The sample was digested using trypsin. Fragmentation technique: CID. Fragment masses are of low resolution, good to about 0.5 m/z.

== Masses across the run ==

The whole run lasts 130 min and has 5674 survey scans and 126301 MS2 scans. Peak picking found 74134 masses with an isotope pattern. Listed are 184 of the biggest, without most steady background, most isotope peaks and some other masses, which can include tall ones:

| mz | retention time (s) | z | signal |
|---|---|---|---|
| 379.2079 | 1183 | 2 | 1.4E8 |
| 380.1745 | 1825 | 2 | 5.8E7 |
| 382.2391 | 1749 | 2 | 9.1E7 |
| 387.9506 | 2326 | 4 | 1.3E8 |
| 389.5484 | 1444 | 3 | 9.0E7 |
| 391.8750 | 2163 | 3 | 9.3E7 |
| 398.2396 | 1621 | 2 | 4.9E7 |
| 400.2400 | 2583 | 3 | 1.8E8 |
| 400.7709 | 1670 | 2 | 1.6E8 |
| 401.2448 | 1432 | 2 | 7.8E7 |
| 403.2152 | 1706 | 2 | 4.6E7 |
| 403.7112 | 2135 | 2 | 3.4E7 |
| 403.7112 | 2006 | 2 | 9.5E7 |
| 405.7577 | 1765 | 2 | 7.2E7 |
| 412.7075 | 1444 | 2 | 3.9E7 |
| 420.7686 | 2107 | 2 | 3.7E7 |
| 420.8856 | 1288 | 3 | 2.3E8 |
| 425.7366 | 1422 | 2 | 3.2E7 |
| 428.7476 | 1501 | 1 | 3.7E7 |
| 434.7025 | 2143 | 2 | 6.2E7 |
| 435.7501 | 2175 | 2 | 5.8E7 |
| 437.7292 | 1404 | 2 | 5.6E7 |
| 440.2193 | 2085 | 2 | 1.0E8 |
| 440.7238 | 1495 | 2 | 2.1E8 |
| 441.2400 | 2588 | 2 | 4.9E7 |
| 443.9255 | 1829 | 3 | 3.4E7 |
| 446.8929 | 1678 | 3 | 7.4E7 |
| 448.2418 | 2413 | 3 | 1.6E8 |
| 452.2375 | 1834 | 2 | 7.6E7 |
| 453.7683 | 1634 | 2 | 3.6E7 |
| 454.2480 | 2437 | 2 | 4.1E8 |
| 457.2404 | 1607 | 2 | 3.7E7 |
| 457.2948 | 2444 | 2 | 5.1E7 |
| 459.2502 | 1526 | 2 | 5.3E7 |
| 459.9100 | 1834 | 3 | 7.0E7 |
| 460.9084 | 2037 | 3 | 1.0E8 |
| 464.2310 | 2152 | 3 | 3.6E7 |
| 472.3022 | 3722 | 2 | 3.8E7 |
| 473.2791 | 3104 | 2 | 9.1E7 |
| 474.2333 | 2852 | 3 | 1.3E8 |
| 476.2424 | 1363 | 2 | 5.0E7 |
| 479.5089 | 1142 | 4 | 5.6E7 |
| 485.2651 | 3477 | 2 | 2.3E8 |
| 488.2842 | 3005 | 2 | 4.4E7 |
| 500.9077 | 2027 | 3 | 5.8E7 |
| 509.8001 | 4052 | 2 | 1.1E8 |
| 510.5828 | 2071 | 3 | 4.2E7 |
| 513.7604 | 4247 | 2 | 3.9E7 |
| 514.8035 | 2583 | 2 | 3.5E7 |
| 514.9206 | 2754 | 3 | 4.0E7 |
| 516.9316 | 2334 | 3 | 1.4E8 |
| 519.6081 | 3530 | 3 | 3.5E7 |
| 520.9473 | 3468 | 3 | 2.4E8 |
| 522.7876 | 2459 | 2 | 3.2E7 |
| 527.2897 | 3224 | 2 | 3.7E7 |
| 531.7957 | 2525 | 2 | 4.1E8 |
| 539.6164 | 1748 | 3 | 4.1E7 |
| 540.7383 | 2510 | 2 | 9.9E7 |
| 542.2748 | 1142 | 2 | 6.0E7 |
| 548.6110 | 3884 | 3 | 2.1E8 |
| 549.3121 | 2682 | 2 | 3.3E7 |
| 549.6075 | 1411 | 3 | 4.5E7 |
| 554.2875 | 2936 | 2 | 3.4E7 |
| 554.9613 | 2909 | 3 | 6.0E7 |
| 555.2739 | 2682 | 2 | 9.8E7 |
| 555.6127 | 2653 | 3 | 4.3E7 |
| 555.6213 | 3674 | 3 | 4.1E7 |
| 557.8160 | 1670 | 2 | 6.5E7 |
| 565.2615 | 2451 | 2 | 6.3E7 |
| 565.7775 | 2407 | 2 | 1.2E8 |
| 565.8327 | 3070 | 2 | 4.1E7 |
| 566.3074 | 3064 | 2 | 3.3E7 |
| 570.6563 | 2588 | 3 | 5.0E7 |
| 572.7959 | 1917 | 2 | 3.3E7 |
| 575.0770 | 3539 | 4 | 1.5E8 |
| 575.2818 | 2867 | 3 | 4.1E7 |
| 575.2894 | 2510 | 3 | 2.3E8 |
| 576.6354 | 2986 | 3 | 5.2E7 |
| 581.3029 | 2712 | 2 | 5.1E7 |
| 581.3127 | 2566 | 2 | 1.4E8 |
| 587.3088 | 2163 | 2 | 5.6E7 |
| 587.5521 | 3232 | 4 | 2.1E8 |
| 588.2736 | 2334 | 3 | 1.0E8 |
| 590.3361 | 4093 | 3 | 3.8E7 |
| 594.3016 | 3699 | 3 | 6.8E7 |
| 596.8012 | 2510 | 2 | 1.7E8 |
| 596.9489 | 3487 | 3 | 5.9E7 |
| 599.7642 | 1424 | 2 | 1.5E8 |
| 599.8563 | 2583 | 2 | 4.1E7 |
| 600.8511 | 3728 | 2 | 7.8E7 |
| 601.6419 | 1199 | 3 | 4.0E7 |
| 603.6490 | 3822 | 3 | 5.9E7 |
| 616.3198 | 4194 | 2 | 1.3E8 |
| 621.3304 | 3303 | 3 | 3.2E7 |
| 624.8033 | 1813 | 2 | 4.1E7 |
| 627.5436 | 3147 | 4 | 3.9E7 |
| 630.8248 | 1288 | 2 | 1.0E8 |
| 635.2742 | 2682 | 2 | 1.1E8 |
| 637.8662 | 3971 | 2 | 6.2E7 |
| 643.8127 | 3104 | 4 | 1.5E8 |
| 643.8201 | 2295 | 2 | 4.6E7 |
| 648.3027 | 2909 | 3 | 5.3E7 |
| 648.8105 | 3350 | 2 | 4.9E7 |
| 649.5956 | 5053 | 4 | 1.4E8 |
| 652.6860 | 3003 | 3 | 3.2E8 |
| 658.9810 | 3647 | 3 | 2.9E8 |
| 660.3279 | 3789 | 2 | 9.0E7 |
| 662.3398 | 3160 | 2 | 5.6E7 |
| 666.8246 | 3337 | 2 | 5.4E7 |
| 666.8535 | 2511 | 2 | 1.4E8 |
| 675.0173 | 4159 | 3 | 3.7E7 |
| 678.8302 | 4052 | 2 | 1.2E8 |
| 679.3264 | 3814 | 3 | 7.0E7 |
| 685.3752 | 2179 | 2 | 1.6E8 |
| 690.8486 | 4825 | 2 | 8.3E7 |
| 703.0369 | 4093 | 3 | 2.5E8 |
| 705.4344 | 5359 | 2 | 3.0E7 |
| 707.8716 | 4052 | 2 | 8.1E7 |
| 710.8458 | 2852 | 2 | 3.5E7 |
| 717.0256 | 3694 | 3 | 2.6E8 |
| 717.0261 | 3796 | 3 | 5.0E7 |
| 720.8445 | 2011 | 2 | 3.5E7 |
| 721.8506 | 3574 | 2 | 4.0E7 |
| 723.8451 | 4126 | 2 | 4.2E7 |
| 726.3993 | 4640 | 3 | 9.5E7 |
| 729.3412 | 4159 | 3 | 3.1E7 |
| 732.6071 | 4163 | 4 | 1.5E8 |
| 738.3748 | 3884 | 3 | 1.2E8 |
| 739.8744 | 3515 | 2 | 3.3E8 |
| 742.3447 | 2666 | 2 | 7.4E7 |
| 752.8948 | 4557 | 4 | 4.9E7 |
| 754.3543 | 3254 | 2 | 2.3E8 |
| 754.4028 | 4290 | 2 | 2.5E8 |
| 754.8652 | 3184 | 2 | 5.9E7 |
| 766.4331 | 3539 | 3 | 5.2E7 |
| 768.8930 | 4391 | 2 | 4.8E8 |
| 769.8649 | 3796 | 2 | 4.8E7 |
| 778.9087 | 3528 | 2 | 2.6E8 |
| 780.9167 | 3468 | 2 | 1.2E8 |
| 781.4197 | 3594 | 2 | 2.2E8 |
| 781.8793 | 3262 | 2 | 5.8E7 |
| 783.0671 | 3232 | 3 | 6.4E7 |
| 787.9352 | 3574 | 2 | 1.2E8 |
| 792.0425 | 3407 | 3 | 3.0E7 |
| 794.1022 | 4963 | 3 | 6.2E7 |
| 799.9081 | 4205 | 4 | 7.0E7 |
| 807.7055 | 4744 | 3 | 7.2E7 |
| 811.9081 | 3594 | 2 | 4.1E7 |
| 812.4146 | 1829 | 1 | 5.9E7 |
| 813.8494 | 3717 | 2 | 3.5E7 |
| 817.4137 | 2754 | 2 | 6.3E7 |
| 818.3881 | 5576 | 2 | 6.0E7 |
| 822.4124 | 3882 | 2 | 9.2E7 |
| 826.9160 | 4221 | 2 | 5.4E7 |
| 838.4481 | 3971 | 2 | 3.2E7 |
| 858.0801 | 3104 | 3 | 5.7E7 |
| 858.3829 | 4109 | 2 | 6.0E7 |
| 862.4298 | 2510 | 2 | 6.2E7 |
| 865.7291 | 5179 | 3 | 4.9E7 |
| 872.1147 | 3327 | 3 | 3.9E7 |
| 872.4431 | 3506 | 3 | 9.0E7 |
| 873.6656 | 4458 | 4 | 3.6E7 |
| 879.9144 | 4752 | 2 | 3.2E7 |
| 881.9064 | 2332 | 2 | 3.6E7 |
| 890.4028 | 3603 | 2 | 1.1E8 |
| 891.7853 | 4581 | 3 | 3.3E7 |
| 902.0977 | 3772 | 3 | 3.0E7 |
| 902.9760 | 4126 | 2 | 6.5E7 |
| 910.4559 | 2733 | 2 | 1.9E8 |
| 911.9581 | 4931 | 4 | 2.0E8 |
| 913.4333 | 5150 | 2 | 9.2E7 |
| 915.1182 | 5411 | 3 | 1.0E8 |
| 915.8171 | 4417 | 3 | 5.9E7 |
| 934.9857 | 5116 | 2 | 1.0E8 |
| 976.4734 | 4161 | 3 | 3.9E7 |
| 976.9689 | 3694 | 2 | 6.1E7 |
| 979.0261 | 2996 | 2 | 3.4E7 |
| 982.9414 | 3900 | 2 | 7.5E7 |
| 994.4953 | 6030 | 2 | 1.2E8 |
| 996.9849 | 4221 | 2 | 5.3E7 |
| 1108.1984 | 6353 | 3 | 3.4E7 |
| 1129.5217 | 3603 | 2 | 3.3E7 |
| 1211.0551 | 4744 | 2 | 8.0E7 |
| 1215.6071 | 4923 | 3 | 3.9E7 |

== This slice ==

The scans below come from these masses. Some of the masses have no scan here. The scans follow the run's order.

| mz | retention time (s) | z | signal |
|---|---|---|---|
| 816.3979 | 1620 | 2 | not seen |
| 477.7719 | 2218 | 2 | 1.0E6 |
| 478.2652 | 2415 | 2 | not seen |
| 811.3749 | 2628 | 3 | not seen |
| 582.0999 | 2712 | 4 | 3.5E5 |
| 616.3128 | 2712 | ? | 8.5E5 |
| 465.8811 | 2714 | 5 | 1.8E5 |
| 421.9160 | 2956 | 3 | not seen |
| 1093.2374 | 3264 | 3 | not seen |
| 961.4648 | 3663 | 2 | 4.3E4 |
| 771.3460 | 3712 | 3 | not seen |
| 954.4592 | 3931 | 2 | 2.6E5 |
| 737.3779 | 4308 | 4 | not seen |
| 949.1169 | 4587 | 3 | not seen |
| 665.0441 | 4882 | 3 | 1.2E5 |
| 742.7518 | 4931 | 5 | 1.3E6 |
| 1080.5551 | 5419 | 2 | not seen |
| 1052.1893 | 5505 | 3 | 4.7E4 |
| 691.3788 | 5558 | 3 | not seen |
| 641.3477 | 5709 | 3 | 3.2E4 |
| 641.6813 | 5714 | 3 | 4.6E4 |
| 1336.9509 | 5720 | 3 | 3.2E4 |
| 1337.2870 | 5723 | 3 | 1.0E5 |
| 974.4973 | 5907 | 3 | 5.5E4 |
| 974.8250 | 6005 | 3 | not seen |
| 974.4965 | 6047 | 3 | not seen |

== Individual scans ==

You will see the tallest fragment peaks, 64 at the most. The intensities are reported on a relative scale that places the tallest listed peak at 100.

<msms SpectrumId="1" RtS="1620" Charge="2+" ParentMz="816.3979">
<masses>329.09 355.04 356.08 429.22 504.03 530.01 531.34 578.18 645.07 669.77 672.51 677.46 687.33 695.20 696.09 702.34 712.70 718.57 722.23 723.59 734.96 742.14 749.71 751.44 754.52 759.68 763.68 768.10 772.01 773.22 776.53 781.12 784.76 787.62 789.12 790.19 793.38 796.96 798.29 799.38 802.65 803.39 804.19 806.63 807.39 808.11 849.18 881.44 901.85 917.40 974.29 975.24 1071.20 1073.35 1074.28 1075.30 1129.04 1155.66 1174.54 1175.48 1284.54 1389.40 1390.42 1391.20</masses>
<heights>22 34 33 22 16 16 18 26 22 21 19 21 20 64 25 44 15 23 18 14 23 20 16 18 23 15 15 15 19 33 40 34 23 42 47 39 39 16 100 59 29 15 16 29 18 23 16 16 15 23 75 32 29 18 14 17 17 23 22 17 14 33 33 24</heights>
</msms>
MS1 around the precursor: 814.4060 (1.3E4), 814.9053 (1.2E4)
Best match: IQSQTVGQGSDAHFR at M+1 (confidence 0.90)
Labelled peaks:
b3	329.09
y4	530.01
y5	645.07
y13 2+	695.20
y7	789.12
prec-H2O 2+	806.63
y8	917.40
y9	974.29
y9 isotope	975.24
y10	1073.35
y10 isotope	1074.28
y11	1174.54
y11 isotope	1175.48
y13	1389.40
y13 isotope	1390.42

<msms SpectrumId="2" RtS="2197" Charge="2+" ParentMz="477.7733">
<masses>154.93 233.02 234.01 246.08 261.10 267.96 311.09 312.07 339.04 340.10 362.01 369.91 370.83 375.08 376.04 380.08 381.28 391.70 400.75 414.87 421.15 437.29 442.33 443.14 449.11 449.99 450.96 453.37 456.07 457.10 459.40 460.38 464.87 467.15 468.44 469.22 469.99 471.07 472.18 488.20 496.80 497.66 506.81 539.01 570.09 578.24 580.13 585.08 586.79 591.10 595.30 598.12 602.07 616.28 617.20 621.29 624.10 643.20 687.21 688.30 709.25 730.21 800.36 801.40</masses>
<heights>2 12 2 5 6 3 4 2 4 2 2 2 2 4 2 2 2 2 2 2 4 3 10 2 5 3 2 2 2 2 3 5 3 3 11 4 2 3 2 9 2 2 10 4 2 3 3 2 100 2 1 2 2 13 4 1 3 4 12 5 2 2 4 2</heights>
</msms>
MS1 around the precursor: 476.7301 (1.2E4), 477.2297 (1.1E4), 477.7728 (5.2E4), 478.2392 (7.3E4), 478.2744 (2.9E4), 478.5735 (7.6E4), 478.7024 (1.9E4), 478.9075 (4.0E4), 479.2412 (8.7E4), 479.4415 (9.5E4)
Best match: GPLAQIEAR (confidence 0.99)
Labelled peaks:
b2	154.93
y2	246.08
a4	311.09
b4	339.04
y3	375.08
b5-H2O	449.11
b5	467.15
prec-H2O 2+	468.44
y4	488.20
y5	616.28
y5 isotope	617.20
y6	687.21
y6 isotope	688.30
b7	709.25
y7	800.36
y7 isotope	801.40

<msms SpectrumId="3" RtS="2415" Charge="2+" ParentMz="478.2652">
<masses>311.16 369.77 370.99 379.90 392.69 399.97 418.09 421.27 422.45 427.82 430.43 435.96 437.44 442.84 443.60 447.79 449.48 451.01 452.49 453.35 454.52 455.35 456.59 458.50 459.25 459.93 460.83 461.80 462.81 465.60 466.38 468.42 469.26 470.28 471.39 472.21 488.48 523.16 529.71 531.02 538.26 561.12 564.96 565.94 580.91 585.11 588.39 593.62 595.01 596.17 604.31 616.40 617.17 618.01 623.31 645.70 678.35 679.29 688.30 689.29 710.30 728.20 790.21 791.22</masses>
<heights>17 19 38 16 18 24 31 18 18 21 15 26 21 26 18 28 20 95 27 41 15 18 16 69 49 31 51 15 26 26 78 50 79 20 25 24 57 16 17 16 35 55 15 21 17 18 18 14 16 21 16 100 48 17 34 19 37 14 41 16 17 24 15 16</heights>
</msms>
Best match: GPLAQ(deam)IEAR (confidence 0.95)
Labelled peaks:
b5	468.42
prec-H2O 2+	469.26
y4	488.48
y6	688.30
y6 isotope	689.29
b7	710.30

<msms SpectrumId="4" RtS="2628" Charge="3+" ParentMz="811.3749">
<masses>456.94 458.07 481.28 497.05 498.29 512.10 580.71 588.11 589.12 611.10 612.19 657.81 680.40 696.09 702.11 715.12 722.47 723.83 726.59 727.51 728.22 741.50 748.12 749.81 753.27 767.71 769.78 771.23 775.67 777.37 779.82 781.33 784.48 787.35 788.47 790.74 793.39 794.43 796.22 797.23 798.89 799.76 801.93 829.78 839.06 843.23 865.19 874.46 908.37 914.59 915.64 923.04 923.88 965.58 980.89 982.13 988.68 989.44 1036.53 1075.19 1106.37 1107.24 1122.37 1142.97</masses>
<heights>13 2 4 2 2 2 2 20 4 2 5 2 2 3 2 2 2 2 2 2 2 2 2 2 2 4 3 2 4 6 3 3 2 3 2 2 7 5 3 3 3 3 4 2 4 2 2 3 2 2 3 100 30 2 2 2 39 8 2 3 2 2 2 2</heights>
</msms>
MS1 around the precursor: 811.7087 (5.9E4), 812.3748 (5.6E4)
Best match: (pyro)-QC(cam)GQMPATATTAAAQPPTAHGPER (confidence 0.90)
Labelled peaks:
b4	456.94
b4 isotope	458.07
b5	588.11
b5 isotope	589.12
y18 2+	874.46
y19 2+	923.04
y20 2+	988.68

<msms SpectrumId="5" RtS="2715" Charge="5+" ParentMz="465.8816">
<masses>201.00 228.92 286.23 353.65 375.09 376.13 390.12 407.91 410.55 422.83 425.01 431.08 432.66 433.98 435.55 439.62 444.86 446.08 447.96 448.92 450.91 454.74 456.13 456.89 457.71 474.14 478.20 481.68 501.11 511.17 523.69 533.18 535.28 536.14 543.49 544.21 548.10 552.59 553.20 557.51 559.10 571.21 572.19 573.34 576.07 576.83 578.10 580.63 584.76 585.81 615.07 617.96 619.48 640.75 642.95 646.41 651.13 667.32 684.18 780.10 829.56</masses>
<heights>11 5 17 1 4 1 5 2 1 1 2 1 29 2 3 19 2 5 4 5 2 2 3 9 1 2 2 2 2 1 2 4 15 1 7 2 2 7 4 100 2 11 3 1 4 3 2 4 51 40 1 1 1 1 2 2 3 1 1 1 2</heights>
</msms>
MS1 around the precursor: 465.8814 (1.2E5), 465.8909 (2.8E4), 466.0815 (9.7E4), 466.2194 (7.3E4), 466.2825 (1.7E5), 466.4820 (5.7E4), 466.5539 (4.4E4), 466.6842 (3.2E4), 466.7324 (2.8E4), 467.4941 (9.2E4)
Best match: VPEVPKKPVIEEKPAIPVVEK (confidence 0.98)
Labelled peaks:
y5 2+	286.23
y3	375.09
y3 isotope	376.13
b10-H2O 2+	535.28
y5	571.21
y5 isotope	572.19

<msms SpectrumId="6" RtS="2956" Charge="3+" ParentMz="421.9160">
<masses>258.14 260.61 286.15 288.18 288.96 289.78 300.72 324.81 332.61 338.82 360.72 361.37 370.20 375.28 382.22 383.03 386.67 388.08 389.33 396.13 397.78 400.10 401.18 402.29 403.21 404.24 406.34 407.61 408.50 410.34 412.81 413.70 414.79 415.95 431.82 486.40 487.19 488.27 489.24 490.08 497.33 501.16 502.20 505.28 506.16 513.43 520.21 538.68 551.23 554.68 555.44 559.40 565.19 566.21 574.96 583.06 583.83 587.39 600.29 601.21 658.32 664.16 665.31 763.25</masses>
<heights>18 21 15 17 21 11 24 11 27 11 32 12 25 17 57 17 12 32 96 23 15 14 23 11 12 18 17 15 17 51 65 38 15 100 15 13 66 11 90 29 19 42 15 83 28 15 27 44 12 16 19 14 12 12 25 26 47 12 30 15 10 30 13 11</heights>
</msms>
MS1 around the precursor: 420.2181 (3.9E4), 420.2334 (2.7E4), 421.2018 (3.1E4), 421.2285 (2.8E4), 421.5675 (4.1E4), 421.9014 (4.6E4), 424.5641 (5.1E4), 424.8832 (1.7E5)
Best match: KSDGIYIINLK (confidence 0.35)
Labelled peaks:
y5 2+	300.72
b6 2+	332.61
y6 2+	382.22
b4	388.08
b7 2+	389.33
prec-H2O 3+	415.95
y4	487.19
y4 isotope	488.27
b5	501.16
b5 isotope	502.20
b10 2+ or y10-H2O 2+	559.40
y5	600.29
y5 isotope	601.21
b6	664.16
b6 isotope	665.31

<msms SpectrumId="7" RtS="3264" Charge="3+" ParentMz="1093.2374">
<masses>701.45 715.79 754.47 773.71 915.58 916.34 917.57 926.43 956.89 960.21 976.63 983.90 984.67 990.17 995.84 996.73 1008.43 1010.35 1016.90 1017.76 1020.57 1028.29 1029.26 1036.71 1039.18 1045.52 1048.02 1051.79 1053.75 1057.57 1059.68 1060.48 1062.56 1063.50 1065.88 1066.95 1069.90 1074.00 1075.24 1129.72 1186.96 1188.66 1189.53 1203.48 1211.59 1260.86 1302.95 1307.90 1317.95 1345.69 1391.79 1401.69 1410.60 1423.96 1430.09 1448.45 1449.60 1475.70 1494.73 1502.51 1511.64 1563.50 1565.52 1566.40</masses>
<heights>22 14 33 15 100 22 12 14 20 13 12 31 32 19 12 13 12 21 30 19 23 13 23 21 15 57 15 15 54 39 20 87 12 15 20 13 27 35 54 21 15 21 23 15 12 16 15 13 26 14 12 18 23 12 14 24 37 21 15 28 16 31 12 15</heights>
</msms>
Best match: KKPTPIQLNPAPDGSAVN(deam)GTSSAETNLEALQK (confidence 0.95)
Labelled peaks:
y6	701.45
b18 2+	915.58
y20 2+	996.73
b9	1020.57
y9 or y21 2+	1045.52
y23 2+	1129.72
y24 2+	1186.96
b11	1188.66
y11	1203.48
b27 2+	1345.69
y13	1391.79
y14	1448.45
y30 2+	1511.64
y15	1563.50
b31 2+ or y31-H2O 2+	1566.40

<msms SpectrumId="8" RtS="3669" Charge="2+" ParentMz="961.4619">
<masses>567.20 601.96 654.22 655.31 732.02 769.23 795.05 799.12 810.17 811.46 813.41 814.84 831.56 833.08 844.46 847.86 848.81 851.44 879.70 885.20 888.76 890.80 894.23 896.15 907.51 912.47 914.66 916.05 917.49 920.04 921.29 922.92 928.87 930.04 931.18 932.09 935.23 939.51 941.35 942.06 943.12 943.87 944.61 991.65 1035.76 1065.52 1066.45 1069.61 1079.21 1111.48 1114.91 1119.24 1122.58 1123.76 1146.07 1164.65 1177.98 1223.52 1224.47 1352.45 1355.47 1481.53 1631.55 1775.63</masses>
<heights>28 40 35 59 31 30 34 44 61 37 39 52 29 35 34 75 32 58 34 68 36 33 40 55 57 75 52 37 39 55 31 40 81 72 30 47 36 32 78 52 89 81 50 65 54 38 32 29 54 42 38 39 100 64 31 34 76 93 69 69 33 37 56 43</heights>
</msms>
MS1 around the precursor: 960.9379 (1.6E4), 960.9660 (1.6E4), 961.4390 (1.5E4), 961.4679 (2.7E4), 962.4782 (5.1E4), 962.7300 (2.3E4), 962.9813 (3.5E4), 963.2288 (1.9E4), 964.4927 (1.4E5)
Best match: YYLEETGPNSISYLGSK at M+1 (confidence 0.55)
Labelled peaks:
y5	567.20
y6	654.22
b6	799.12
y10	1065.52
y10 isotope	1066.45
y11	1122.58
y11 isotope	1123.76
y12	1223.52
y12 isotope	1224.47
y13	1352.45
y14	1481.53

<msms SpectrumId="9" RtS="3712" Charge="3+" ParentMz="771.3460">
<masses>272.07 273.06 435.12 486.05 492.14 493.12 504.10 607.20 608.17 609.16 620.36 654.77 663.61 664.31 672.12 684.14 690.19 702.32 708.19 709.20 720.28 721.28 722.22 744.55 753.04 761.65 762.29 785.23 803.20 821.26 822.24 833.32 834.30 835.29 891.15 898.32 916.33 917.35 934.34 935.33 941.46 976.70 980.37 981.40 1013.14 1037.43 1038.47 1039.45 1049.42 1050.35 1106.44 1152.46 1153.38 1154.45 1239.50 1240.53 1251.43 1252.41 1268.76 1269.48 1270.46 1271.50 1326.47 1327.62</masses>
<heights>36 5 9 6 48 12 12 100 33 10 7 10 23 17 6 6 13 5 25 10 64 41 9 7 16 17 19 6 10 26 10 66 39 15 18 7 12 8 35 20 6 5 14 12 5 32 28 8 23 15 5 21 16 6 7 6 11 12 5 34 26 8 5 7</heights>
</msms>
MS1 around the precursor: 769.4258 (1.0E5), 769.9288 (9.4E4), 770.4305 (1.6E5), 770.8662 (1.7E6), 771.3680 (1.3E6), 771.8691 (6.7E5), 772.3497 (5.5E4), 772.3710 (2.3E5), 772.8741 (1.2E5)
Best match: unassigned

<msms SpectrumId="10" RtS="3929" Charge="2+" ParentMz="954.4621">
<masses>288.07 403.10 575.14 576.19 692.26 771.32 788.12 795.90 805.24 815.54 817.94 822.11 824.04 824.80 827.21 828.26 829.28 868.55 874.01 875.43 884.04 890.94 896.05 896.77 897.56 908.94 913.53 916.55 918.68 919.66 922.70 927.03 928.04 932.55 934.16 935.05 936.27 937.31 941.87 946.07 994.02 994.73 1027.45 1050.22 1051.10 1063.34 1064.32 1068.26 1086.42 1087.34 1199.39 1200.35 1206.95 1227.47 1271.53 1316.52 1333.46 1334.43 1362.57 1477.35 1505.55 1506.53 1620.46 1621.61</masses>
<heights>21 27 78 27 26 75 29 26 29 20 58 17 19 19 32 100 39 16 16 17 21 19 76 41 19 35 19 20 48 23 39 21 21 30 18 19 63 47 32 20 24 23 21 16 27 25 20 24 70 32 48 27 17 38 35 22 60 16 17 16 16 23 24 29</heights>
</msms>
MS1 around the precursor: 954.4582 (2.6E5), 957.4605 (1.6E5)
Best match: FLGNNYLEEGPVGN(deam)DIR (confidence 0.95)
Labelled peaks:
y2	288.07
y3	403.10
y5	575.14
y5 isotope	576.19
b6-NH3	692.26
y7	771.32
y14 2+	795.90
b7-NH3	805.24
y8	828.26
y8 isotope	829.28
b9-NH3	1063.34
b9-NH3 isotope	1064.32
y10	1086.42
y10 isotope	1087.34
y11	1199.39
y11 isotope	1200.35
b12-NH3	1316.52
b12	1333.46
b12 isotope	1334.43
y12	1362.57
b14	1505.55
b15	1620.46
b15 isotope	1621.61

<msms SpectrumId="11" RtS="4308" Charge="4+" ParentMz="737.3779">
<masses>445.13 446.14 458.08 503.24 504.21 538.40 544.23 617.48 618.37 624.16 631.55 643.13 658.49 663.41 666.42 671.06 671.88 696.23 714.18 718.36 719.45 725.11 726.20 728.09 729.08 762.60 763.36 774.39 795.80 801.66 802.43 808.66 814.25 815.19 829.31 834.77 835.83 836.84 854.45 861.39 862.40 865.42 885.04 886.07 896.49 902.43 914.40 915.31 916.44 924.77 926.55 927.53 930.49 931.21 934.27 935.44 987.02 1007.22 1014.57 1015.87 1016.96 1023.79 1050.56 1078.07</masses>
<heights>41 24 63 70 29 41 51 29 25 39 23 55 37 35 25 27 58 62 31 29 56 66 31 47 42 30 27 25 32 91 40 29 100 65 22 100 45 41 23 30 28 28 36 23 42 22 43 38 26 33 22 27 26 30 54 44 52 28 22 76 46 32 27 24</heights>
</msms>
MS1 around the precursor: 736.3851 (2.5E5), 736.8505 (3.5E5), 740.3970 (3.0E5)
Best match: IQHSITAQDHQPTPDSCIISMVVGQLK (confidence 0.99)
Labelled peaks:
y4	445.13
y5	544.23
y6	643.13
y7	774.39
y15 2+	795.80
y8	861.39
b17 2+	930.49
b18 2+	987.02
b20-H2O 2+	1078.07

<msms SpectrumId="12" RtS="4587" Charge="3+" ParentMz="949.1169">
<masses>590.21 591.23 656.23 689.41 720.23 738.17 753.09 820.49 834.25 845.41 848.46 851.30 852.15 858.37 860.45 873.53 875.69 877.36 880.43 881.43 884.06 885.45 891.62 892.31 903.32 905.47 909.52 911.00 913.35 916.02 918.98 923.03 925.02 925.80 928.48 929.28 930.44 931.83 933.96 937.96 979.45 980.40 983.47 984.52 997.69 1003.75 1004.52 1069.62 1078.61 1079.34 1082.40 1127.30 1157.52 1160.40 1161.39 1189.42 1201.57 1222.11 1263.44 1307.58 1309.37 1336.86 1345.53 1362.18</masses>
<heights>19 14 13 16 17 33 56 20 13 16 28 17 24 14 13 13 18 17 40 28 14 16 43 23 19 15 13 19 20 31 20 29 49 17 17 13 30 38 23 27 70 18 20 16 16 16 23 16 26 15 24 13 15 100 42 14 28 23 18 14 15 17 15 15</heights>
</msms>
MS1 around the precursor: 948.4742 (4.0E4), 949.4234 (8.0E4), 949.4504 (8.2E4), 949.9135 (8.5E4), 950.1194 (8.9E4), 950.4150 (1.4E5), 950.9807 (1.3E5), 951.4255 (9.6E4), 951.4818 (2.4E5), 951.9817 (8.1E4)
Best match: DSCYLTWKEPLDDGGSVVTNYVVER (confidence 0.90)
Labelled peaks:
y16 2+	860.45
y7	880.43
y7 isotope	881.43
y17 2+	925.02
b17 2+	933.96
y8	979.45
y8 isotope	980.40
b18 2+	983.47
y9	1078.61
y21 2+	1189.42
b22 2+	1222.11

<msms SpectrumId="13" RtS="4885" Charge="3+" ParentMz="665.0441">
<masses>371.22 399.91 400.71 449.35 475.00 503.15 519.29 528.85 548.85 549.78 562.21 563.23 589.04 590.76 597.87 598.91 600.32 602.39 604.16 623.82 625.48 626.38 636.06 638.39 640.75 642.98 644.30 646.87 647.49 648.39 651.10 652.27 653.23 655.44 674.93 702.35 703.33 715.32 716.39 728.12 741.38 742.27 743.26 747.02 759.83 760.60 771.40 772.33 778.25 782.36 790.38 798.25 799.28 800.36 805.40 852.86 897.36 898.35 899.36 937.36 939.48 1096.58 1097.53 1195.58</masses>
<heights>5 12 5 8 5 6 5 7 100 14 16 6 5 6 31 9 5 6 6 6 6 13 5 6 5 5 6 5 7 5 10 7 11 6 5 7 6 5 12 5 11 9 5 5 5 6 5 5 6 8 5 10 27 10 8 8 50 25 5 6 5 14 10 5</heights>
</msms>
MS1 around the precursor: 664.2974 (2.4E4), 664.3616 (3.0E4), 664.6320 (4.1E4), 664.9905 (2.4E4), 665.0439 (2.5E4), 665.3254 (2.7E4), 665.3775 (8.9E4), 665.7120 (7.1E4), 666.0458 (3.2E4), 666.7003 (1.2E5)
Best match: APPSVFAQVPQ(deam)APPVLVFK (confidence 0.80)
Labelled peaks:
b9 2+	449.35
y10 2+	548.85
b11 2+	562.21
b12 2+	597.87
y6	702.35
y14 2+	771.40
y7-NH3	782.36
b8	798.25
y7	799.28
y7 isotope	800.36
b9	897.36
b9 isotope	898.35
y10	1096.58
y10 isotope	1097.53
y11	1195.58

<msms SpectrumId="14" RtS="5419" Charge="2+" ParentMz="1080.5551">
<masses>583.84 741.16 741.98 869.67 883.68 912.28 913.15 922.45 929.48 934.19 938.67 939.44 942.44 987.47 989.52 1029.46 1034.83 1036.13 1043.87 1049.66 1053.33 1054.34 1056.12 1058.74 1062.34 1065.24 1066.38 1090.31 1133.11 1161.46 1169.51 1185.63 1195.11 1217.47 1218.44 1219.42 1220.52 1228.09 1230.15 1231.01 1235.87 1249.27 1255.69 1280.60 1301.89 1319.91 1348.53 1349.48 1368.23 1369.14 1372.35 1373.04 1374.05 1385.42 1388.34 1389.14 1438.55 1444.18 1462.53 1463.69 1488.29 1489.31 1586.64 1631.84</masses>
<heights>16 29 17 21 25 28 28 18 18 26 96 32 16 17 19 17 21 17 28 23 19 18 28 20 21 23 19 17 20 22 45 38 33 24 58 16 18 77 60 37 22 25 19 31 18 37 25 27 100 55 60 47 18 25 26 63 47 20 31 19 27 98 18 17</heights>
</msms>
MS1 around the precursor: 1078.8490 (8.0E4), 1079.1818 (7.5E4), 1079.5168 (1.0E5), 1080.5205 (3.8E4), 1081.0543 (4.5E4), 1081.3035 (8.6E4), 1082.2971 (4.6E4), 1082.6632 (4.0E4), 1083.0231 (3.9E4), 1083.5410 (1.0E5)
Best match: LGIPMSVLMGAN(deam)IASEVAEEK (confidence 0.60)
Labelled peaks:
y18 2+	938.67
b9	942.44
y10	1090.31
y11	1161.46
b12	1185.63
y12	1218.44
y12 isotope	1219.42
b13-H2O	1280.60
y13	1349.48
b15-H2O	1438.55
y14	1462.53
y14 isotope	1463.69

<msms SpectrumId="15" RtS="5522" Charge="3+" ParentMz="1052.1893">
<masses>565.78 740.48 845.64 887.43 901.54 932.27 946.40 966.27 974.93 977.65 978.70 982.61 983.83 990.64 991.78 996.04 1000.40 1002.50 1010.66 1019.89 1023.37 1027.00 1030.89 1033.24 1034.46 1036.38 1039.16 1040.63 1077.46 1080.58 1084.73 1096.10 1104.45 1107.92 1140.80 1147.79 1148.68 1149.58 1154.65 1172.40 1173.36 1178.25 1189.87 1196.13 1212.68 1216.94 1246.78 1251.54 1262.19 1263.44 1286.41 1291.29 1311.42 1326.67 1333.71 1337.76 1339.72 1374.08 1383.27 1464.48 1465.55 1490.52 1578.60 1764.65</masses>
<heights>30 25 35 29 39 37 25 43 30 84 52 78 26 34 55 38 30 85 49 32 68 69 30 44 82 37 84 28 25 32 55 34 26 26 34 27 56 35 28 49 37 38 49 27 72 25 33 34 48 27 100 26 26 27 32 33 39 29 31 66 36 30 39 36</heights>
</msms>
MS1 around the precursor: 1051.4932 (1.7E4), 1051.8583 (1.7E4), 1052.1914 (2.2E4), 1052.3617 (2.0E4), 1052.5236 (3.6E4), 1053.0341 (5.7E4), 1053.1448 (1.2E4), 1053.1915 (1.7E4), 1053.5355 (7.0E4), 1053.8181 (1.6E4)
Best match: RTLSSSTQASIEIDSLYEGIDFYTSITR at M+1 (confidence 0.85)
Labelled peaks:
y6	740.48
b16 2+	845.64
y7	887.43
b9	932.27
b18 2+	991.78
y8	1002.50
b19 2+	1019.89
a11	1104.45
y10	1172.40
y10 isotope	1173.36
b24 2+	1339.72
b25-H2O 2+	1374.08
b25 2+	1383.27
y12	1464.48
y12 isotope	1465.55

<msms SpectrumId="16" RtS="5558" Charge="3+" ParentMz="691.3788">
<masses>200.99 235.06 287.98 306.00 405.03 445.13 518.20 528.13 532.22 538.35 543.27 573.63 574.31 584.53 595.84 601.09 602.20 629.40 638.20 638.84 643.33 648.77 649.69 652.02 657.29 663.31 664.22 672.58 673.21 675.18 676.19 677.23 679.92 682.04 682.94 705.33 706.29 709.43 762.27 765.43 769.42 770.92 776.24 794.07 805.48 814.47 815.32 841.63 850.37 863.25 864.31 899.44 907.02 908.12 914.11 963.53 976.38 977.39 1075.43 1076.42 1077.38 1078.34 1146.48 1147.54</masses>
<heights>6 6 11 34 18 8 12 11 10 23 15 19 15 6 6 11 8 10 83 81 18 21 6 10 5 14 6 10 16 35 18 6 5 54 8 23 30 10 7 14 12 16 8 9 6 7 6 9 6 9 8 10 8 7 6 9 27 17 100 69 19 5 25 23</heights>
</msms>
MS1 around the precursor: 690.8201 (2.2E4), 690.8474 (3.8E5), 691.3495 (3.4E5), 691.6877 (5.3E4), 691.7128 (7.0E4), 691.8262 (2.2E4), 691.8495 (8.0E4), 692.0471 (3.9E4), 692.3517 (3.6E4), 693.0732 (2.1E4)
Best match: LNDC(cam)GC(cam)LAGQTILLGILLK (confidence 0.60)
Labelled peaks:
a5	532.22
y5 or b5-NH3	543.27
b11 2+	595.84
b12-H2O 2+	643.33
b14 2+	765.43
y7	769.42
b15 2+	794.07
b16-H2O 2+	841.63
b16 2+	850.37
b17 2+	907.02
y17-H2O 2+	914.11
b18 2+	963.53

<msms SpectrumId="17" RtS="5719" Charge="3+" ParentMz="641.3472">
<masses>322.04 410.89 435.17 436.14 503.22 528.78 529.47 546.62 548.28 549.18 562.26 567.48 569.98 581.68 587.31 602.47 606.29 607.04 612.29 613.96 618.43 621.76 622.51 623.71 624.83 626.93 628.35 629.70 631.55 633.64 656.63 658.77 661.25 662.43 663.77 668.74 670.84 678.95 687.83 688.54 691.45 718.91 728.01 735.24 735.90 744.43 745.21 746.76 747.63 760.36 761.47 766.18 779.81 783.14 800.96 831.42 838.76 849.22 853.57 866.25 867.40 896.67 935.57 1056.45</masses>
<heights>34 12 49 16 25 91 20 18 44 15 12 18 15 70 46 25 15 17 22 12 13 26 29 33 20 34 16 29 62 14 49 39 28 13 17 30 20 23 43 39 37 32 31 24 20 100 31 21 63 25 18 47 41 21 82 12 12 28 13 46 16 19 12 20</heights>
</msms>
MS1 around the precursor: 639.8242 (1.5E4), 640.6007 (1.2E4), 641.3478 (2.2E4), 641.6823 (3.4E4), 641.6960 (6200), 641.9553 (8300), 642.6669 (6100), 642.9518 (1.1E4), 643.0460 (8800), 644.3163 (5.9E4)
Best match: NNNFQTFPQAVLLLFR (confidence 0.99)
Labelled peaks:
y2	322.04
y3	435.17
y3 isotope	436.14
y9 2+	528.78
b9 2+	546.62
y4	548.28
y4 isotope	549.18
b10 2+	581.68
y10 2+	602.47
b11 2+	631.55
y5	661.25
y5 isotope	662.43
b12-H2O 2+	678.95
b12 2+	687.83
b13-H2O 2+	735.24
b13 2+	744.43
y6	760.36
b14 2+	800.96
y7	831.42
b7-NH3	849.22
b7	866.25
b7 isotope	867.40
y9	1056.45

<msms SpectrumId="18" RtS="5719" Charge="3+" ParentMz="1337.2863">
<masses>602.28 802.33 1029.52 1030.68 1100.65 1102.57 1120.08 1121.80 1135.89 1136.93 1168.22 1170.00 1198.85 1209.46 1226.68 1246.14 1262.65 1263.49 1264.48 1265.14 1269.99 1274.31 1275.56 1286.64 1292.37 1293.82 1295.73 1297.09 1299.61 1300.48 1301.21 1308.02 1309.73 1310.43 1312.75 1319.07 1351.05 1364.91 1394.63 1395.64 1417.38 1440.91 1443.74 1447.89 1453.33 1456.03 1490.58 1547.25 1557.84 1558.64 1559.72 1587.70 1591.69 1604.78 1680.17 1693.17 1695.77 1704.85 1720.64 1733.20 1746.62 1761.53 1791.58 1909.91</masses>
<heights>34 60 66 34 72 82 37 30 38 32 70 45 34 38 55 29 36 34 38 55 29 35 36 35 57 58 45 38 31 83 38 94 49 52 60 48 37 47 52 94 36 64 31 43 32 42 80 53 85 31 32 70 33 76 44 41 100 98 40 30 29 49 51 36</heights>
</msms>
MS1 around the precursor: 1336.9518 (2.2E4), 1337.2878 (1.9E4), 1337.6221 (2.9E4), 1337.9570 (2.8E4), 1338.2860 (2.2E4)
Best match: SPKPEEWTMENNPSYTYYAYYMYANITVLNSLR at M+1 (confidence 0.80)
Labelled peaks:
y5	602.28
y7	802.33
y9	1029.52
y9 isotope	1030.68
y10	1100.65
b20 2+	1226.68
y31-NH3 3+ or y31-H2O 3+	1269.99
b21 2+ or y32 3+	1308.02
y12	1394.63
b24 2+	1490.58
y13	1557.84
y14	1720.64

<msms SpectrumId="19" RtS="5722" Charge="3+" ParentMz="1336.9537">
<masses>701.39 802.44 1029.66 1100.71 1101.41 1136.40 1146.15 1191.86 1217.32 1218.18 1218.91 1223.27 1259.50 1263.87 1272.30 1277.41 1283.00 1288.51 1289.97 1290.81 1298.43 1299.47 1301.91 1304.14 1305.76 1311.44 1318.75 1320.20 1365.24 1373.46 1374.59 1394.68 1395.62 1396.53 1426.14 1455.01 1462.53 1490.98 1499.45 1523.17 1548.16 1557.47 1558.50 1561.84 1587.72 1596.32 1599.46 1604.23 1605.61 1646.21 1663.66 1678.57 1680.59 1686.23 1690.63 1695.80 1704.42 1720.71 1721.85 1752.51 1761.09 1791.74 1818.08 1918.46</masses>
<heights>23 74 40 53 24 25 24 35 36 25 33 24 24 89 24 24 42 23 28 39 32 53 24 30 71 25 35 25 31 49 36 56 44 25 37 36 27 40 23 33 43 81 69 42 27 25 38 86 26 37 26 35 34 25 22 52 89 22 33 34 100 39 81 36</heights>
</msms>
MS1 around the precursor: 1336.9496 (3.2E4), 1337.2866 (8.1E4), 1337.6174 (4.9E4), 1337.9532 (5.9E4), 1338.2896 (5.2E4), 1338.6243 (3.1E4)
Best match: SPKPEEWTMENNPSYTYYAYYMYANITVLNSLR (confidence 0.90)
Labelled peaks:
y6	701.39
y7	802.44
y9	1029.66
y10	1100.71
b19-H2O 2+ or b19-NH3 2+	1136.40
y19 2+	1191.86
y11	1263.87
b11-H2O	1311.44
b22 2+	1373.46
y12	1394.68
y12 isotope	1395.62
b23 2+	1455.01
y24 2+	1462.53
b24 2+	1490.98
b26 2+	1604.23
b28 2+	1704.42
y14	1720.71
b29 2+	1761.09
y15	1791.74
b30 2+	1818.08

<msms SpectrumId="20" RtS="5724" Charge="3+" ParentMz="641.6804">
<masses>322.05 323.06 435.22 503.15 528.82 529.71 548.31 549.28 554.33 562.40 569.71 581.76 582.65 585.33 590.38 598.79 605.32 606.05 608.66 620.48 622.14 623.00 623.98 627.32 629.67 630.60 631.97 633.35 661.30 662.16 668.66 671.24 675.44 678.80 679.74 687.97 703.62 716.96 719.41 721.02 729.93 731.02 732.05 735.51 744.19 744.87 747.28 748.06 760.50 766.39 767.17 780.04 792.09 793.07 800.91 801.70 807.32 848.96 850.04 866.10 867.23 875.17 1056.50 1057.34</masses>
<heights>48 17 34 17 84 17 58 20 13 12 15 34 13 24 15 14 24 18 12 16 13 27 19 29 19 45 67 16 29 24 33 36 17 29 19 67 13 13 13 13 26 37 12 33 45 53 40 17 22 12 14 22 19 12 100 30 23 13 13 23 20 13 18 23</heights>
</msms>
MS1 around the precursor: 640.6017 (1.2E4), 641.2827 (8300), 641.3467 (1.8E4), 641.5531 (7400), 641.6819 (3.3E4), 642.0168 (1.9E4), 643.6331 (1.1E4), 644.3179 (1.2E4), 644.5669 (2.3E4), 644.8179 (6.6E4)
Best match: NNNFQTFPQAVLLLFR at M+1 (confidence 0.85)
Labelled peaks:
y2	322.05
y3	435.22
y9 2+	528.82
y4	548.31
y4 isotope	549.28
b10 2+	581.76
y5	661.30
b12 2+	687.97
y12 2+	716.96
b6	719.41
b13-H2O 2+	735.51
b13 2+	744.87
y6	760.50
b14 2+	800.91
y9	1056.50

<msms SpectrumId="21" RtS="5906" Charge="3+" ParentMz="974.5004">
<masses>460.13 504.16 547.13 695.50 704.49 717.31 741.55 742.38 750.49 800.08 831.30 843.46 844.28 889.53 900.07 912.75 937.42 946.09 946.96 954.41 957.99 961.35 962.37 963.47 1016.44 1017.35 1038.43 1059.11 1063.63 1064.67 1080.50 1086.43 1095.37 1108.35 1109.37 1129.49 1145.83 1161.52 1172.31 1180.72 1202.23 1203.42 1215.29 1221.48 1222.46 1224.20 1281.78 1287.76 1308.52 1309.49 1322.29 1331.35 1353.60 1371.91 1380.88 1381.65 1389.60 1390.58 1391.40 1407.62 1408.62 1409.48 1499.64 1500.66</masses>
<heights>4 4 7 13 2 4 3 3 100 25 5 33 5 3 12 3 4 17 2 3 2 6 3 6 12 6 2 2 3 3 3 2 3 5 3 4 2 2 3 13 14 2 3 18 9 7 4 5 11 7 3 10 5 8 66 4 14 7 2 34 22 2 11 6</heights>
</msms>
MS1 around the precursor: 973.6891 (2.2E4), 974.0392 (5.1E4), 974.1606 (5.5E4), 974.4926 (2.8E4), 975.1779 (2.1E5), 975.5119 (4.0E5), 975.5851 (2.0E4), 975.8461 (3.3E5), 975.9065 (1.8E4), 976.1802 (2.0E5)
Best match: GLYGIN(deam)EDIFLSVPC(cam)ILGQNGISDVVK (confidence 0.20); GLYGINEDIFLSVPC(cam)ILGQNGISDVVK at M+1 (confidence 0.20)
Labelled peaks, taking the likeliest candidate:
y4	460.13
b5	504.16
y5	547.13
y7	717.31
y14 2+	750.49
y15 2+	800.08
y16 2+	843.46
y17 2+	900.07
y10	1016.44
y10 isotope	1017.35
y11	1129.49
y14	1499.64
y14 isotope	1500.66

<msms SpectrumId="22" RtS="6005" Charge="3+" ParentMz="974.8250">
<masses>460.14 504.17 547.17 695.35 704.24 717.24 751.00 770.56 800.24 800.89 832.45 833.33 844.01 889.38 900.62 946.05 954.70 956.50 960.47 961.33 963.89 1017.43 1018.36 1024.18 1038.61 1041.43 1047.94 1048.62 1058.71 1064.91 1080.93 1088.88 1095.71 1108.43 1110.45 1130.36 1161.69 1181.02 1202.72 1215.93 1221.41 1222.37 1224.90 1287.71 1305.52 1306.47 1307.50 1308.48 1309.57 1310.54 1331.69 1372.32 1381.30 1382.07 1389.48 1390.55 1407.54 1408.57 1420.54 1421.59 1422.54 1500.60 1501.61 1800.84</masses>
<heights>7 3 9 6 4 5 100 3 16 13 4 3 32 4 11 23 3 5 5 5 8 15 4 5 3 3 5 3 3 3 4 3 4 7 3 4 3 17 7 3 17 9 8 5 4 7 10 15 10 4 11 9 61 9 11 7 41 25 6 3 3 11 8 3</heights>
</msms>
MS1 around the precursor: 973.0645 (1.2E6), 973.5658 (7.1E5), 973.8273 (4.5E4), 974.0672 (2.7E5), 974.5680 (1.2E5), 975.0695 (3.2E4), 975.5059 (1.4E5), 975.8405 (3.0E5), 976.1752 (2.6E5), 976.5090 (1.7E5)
Best match: GLYGIN(deam)EDIFLSVPC(cam)ILGQN(deam)GISDVVK (confidence 0.60); GLYGINEDIFLSVPC(cam)ILGQN(deam)GISDVVK at M+1 (confidence 0.10)
Labelled peaks, taking the likeliest candidate:
y4	460.14
b5	504.17
y5	547.17
y7	717.24
y14 2+	751.00
y15 2+	800.24
y8	832.45
y16 2+	844.01
y17 2+	900.62
y9	960.47
y10	1017.43
y10 isotope	1018.36
y11	1130.36
b12-H2O	1305.52
b12-NH3	1306.47
y14	1500.60

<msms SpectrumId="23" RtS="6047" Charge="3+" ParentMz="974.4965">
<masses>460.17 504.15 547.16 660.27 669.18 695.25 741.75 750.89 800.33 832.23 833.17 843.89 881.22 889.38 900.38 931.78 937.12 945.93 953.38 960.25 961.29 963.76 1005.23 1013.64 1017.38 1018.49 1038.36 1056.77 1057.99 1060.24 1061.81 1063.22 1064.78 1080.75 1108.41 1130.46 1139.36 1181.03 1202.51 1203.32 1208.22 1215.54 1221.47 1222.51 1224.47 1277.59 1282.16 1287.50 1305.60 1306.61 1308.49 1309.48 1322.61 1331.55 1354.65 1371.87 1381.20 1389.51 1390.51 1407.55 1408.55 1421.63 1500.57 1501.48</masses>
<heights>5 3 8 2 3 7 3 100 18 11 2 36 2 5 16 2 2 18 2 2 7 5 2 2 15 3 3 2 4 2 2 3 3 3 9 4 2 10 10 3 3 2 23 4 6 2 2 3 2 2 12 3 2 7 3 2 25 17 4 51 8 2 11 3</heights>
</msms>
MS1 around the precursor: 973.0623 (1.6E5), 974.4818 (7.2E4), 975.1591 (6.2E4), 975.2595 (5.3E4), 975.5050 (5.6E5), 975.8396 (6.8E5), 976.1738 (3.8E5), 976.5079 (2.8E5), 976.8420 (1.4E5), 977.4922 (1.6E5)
Best match: GLYGINEDIFLSVPC(cam)ILGQN(deam)GISDVVK (confidence 0.85)
Labelled peaks:
y4	460.17
b5	504.15
y5	547.16
y6	660.27
y14 2+	750.89
y15 2+	800.33
y8	832.23
y8 isotope	833.17
y16 2+	843.89
y17 2+	900.38
y10	1017.38
y10 isotope	1018.49
y11	1130.46
b12-NH3	1305.60
b12-NH3 isotope	1306.61
b12	1322.61
b13	1421.63
y14	1500.57
y14 isotope	1501.48

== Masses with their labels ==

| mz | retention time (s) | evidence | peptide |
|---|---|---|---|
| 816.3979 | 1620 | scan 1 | IQSQTVGQGSDAHFR at M+1 |
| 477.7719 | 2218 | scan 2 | GPLAQIEAR |
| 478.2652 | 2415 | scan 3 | GPLAQ(deam)IEAR |
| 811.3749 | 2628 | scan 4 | (pyro)-QC(cam)GQMPATATTAAAQPPTAHGPER |
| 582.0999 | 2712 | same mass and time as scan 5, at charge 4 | VPEVPKKPVIEEKPAIPVVEK |
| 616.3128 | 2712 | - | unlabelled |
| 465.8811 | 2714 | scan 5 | VPEVPKKPVIEEKPAIPVVEK |
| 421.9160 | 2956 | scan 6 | KSDGIYIINLK (only a guess) |
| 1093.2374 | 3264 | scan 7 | KKPTPIQLNPAPDGSAVN(deam)GTSSAETNLEALQK |
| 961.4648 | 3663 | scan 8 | YYLEETGPNSISYLGSK at M+1 (uncertain) |
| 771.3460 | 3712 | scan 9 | unlabelled |
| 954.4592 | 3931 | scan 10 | FLGNNYLEEGPVGN(deam)DIR |
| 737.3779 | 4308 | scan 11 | IQHSITAQDHQPTPDSCIISMVVGQLK |
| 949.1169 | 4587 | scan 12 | DSCYLTWKEPLDDGGSVVTNYVVER |
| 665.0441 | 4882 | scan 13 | APPSVFAQVPQ(deam)APPVLVFK (uncertain) |
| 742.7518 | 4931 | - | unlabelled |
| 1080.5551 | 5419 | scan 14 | LGIPMSVLMGAN(deam)IASEVAEEK (uncertain) |
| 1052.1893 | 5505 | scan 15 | RTLSSSTQASIEIDSLYEGIDFYTSITR at M+1 |
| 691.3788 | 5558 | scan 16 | LNDC(cam)GC(cam)LAGQTILLGILLK (uncertain) |
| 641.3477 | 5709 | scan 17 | NNNFQTFPQAVLLLFR |
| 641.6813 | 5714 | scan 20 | NNNFQTFPQAVLLLFR at M+1 |
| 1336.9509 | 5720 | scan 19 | SPKPEEWTMENNPSYTYYAYYMYANITVLNSLR |
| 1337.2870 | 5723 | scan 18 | SPKPEEWTMENNPSYTYYAYYMYANITVLNSLR at M+1 (uncertain) |
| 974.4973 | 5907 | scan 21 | GLYGIN(deam)EDIFLSVPC(cam)ILGQNGISDVVK (only a guess) |
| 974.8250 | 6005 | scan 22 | GLYGIN(deam)EDIFLSVPC(cam)ILGQN(deam)GISDVVK (uncertain) |
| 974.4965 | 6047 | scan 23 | GLYGINEDIFLSVPC(cam)ILGQN(deam)GISDVVK |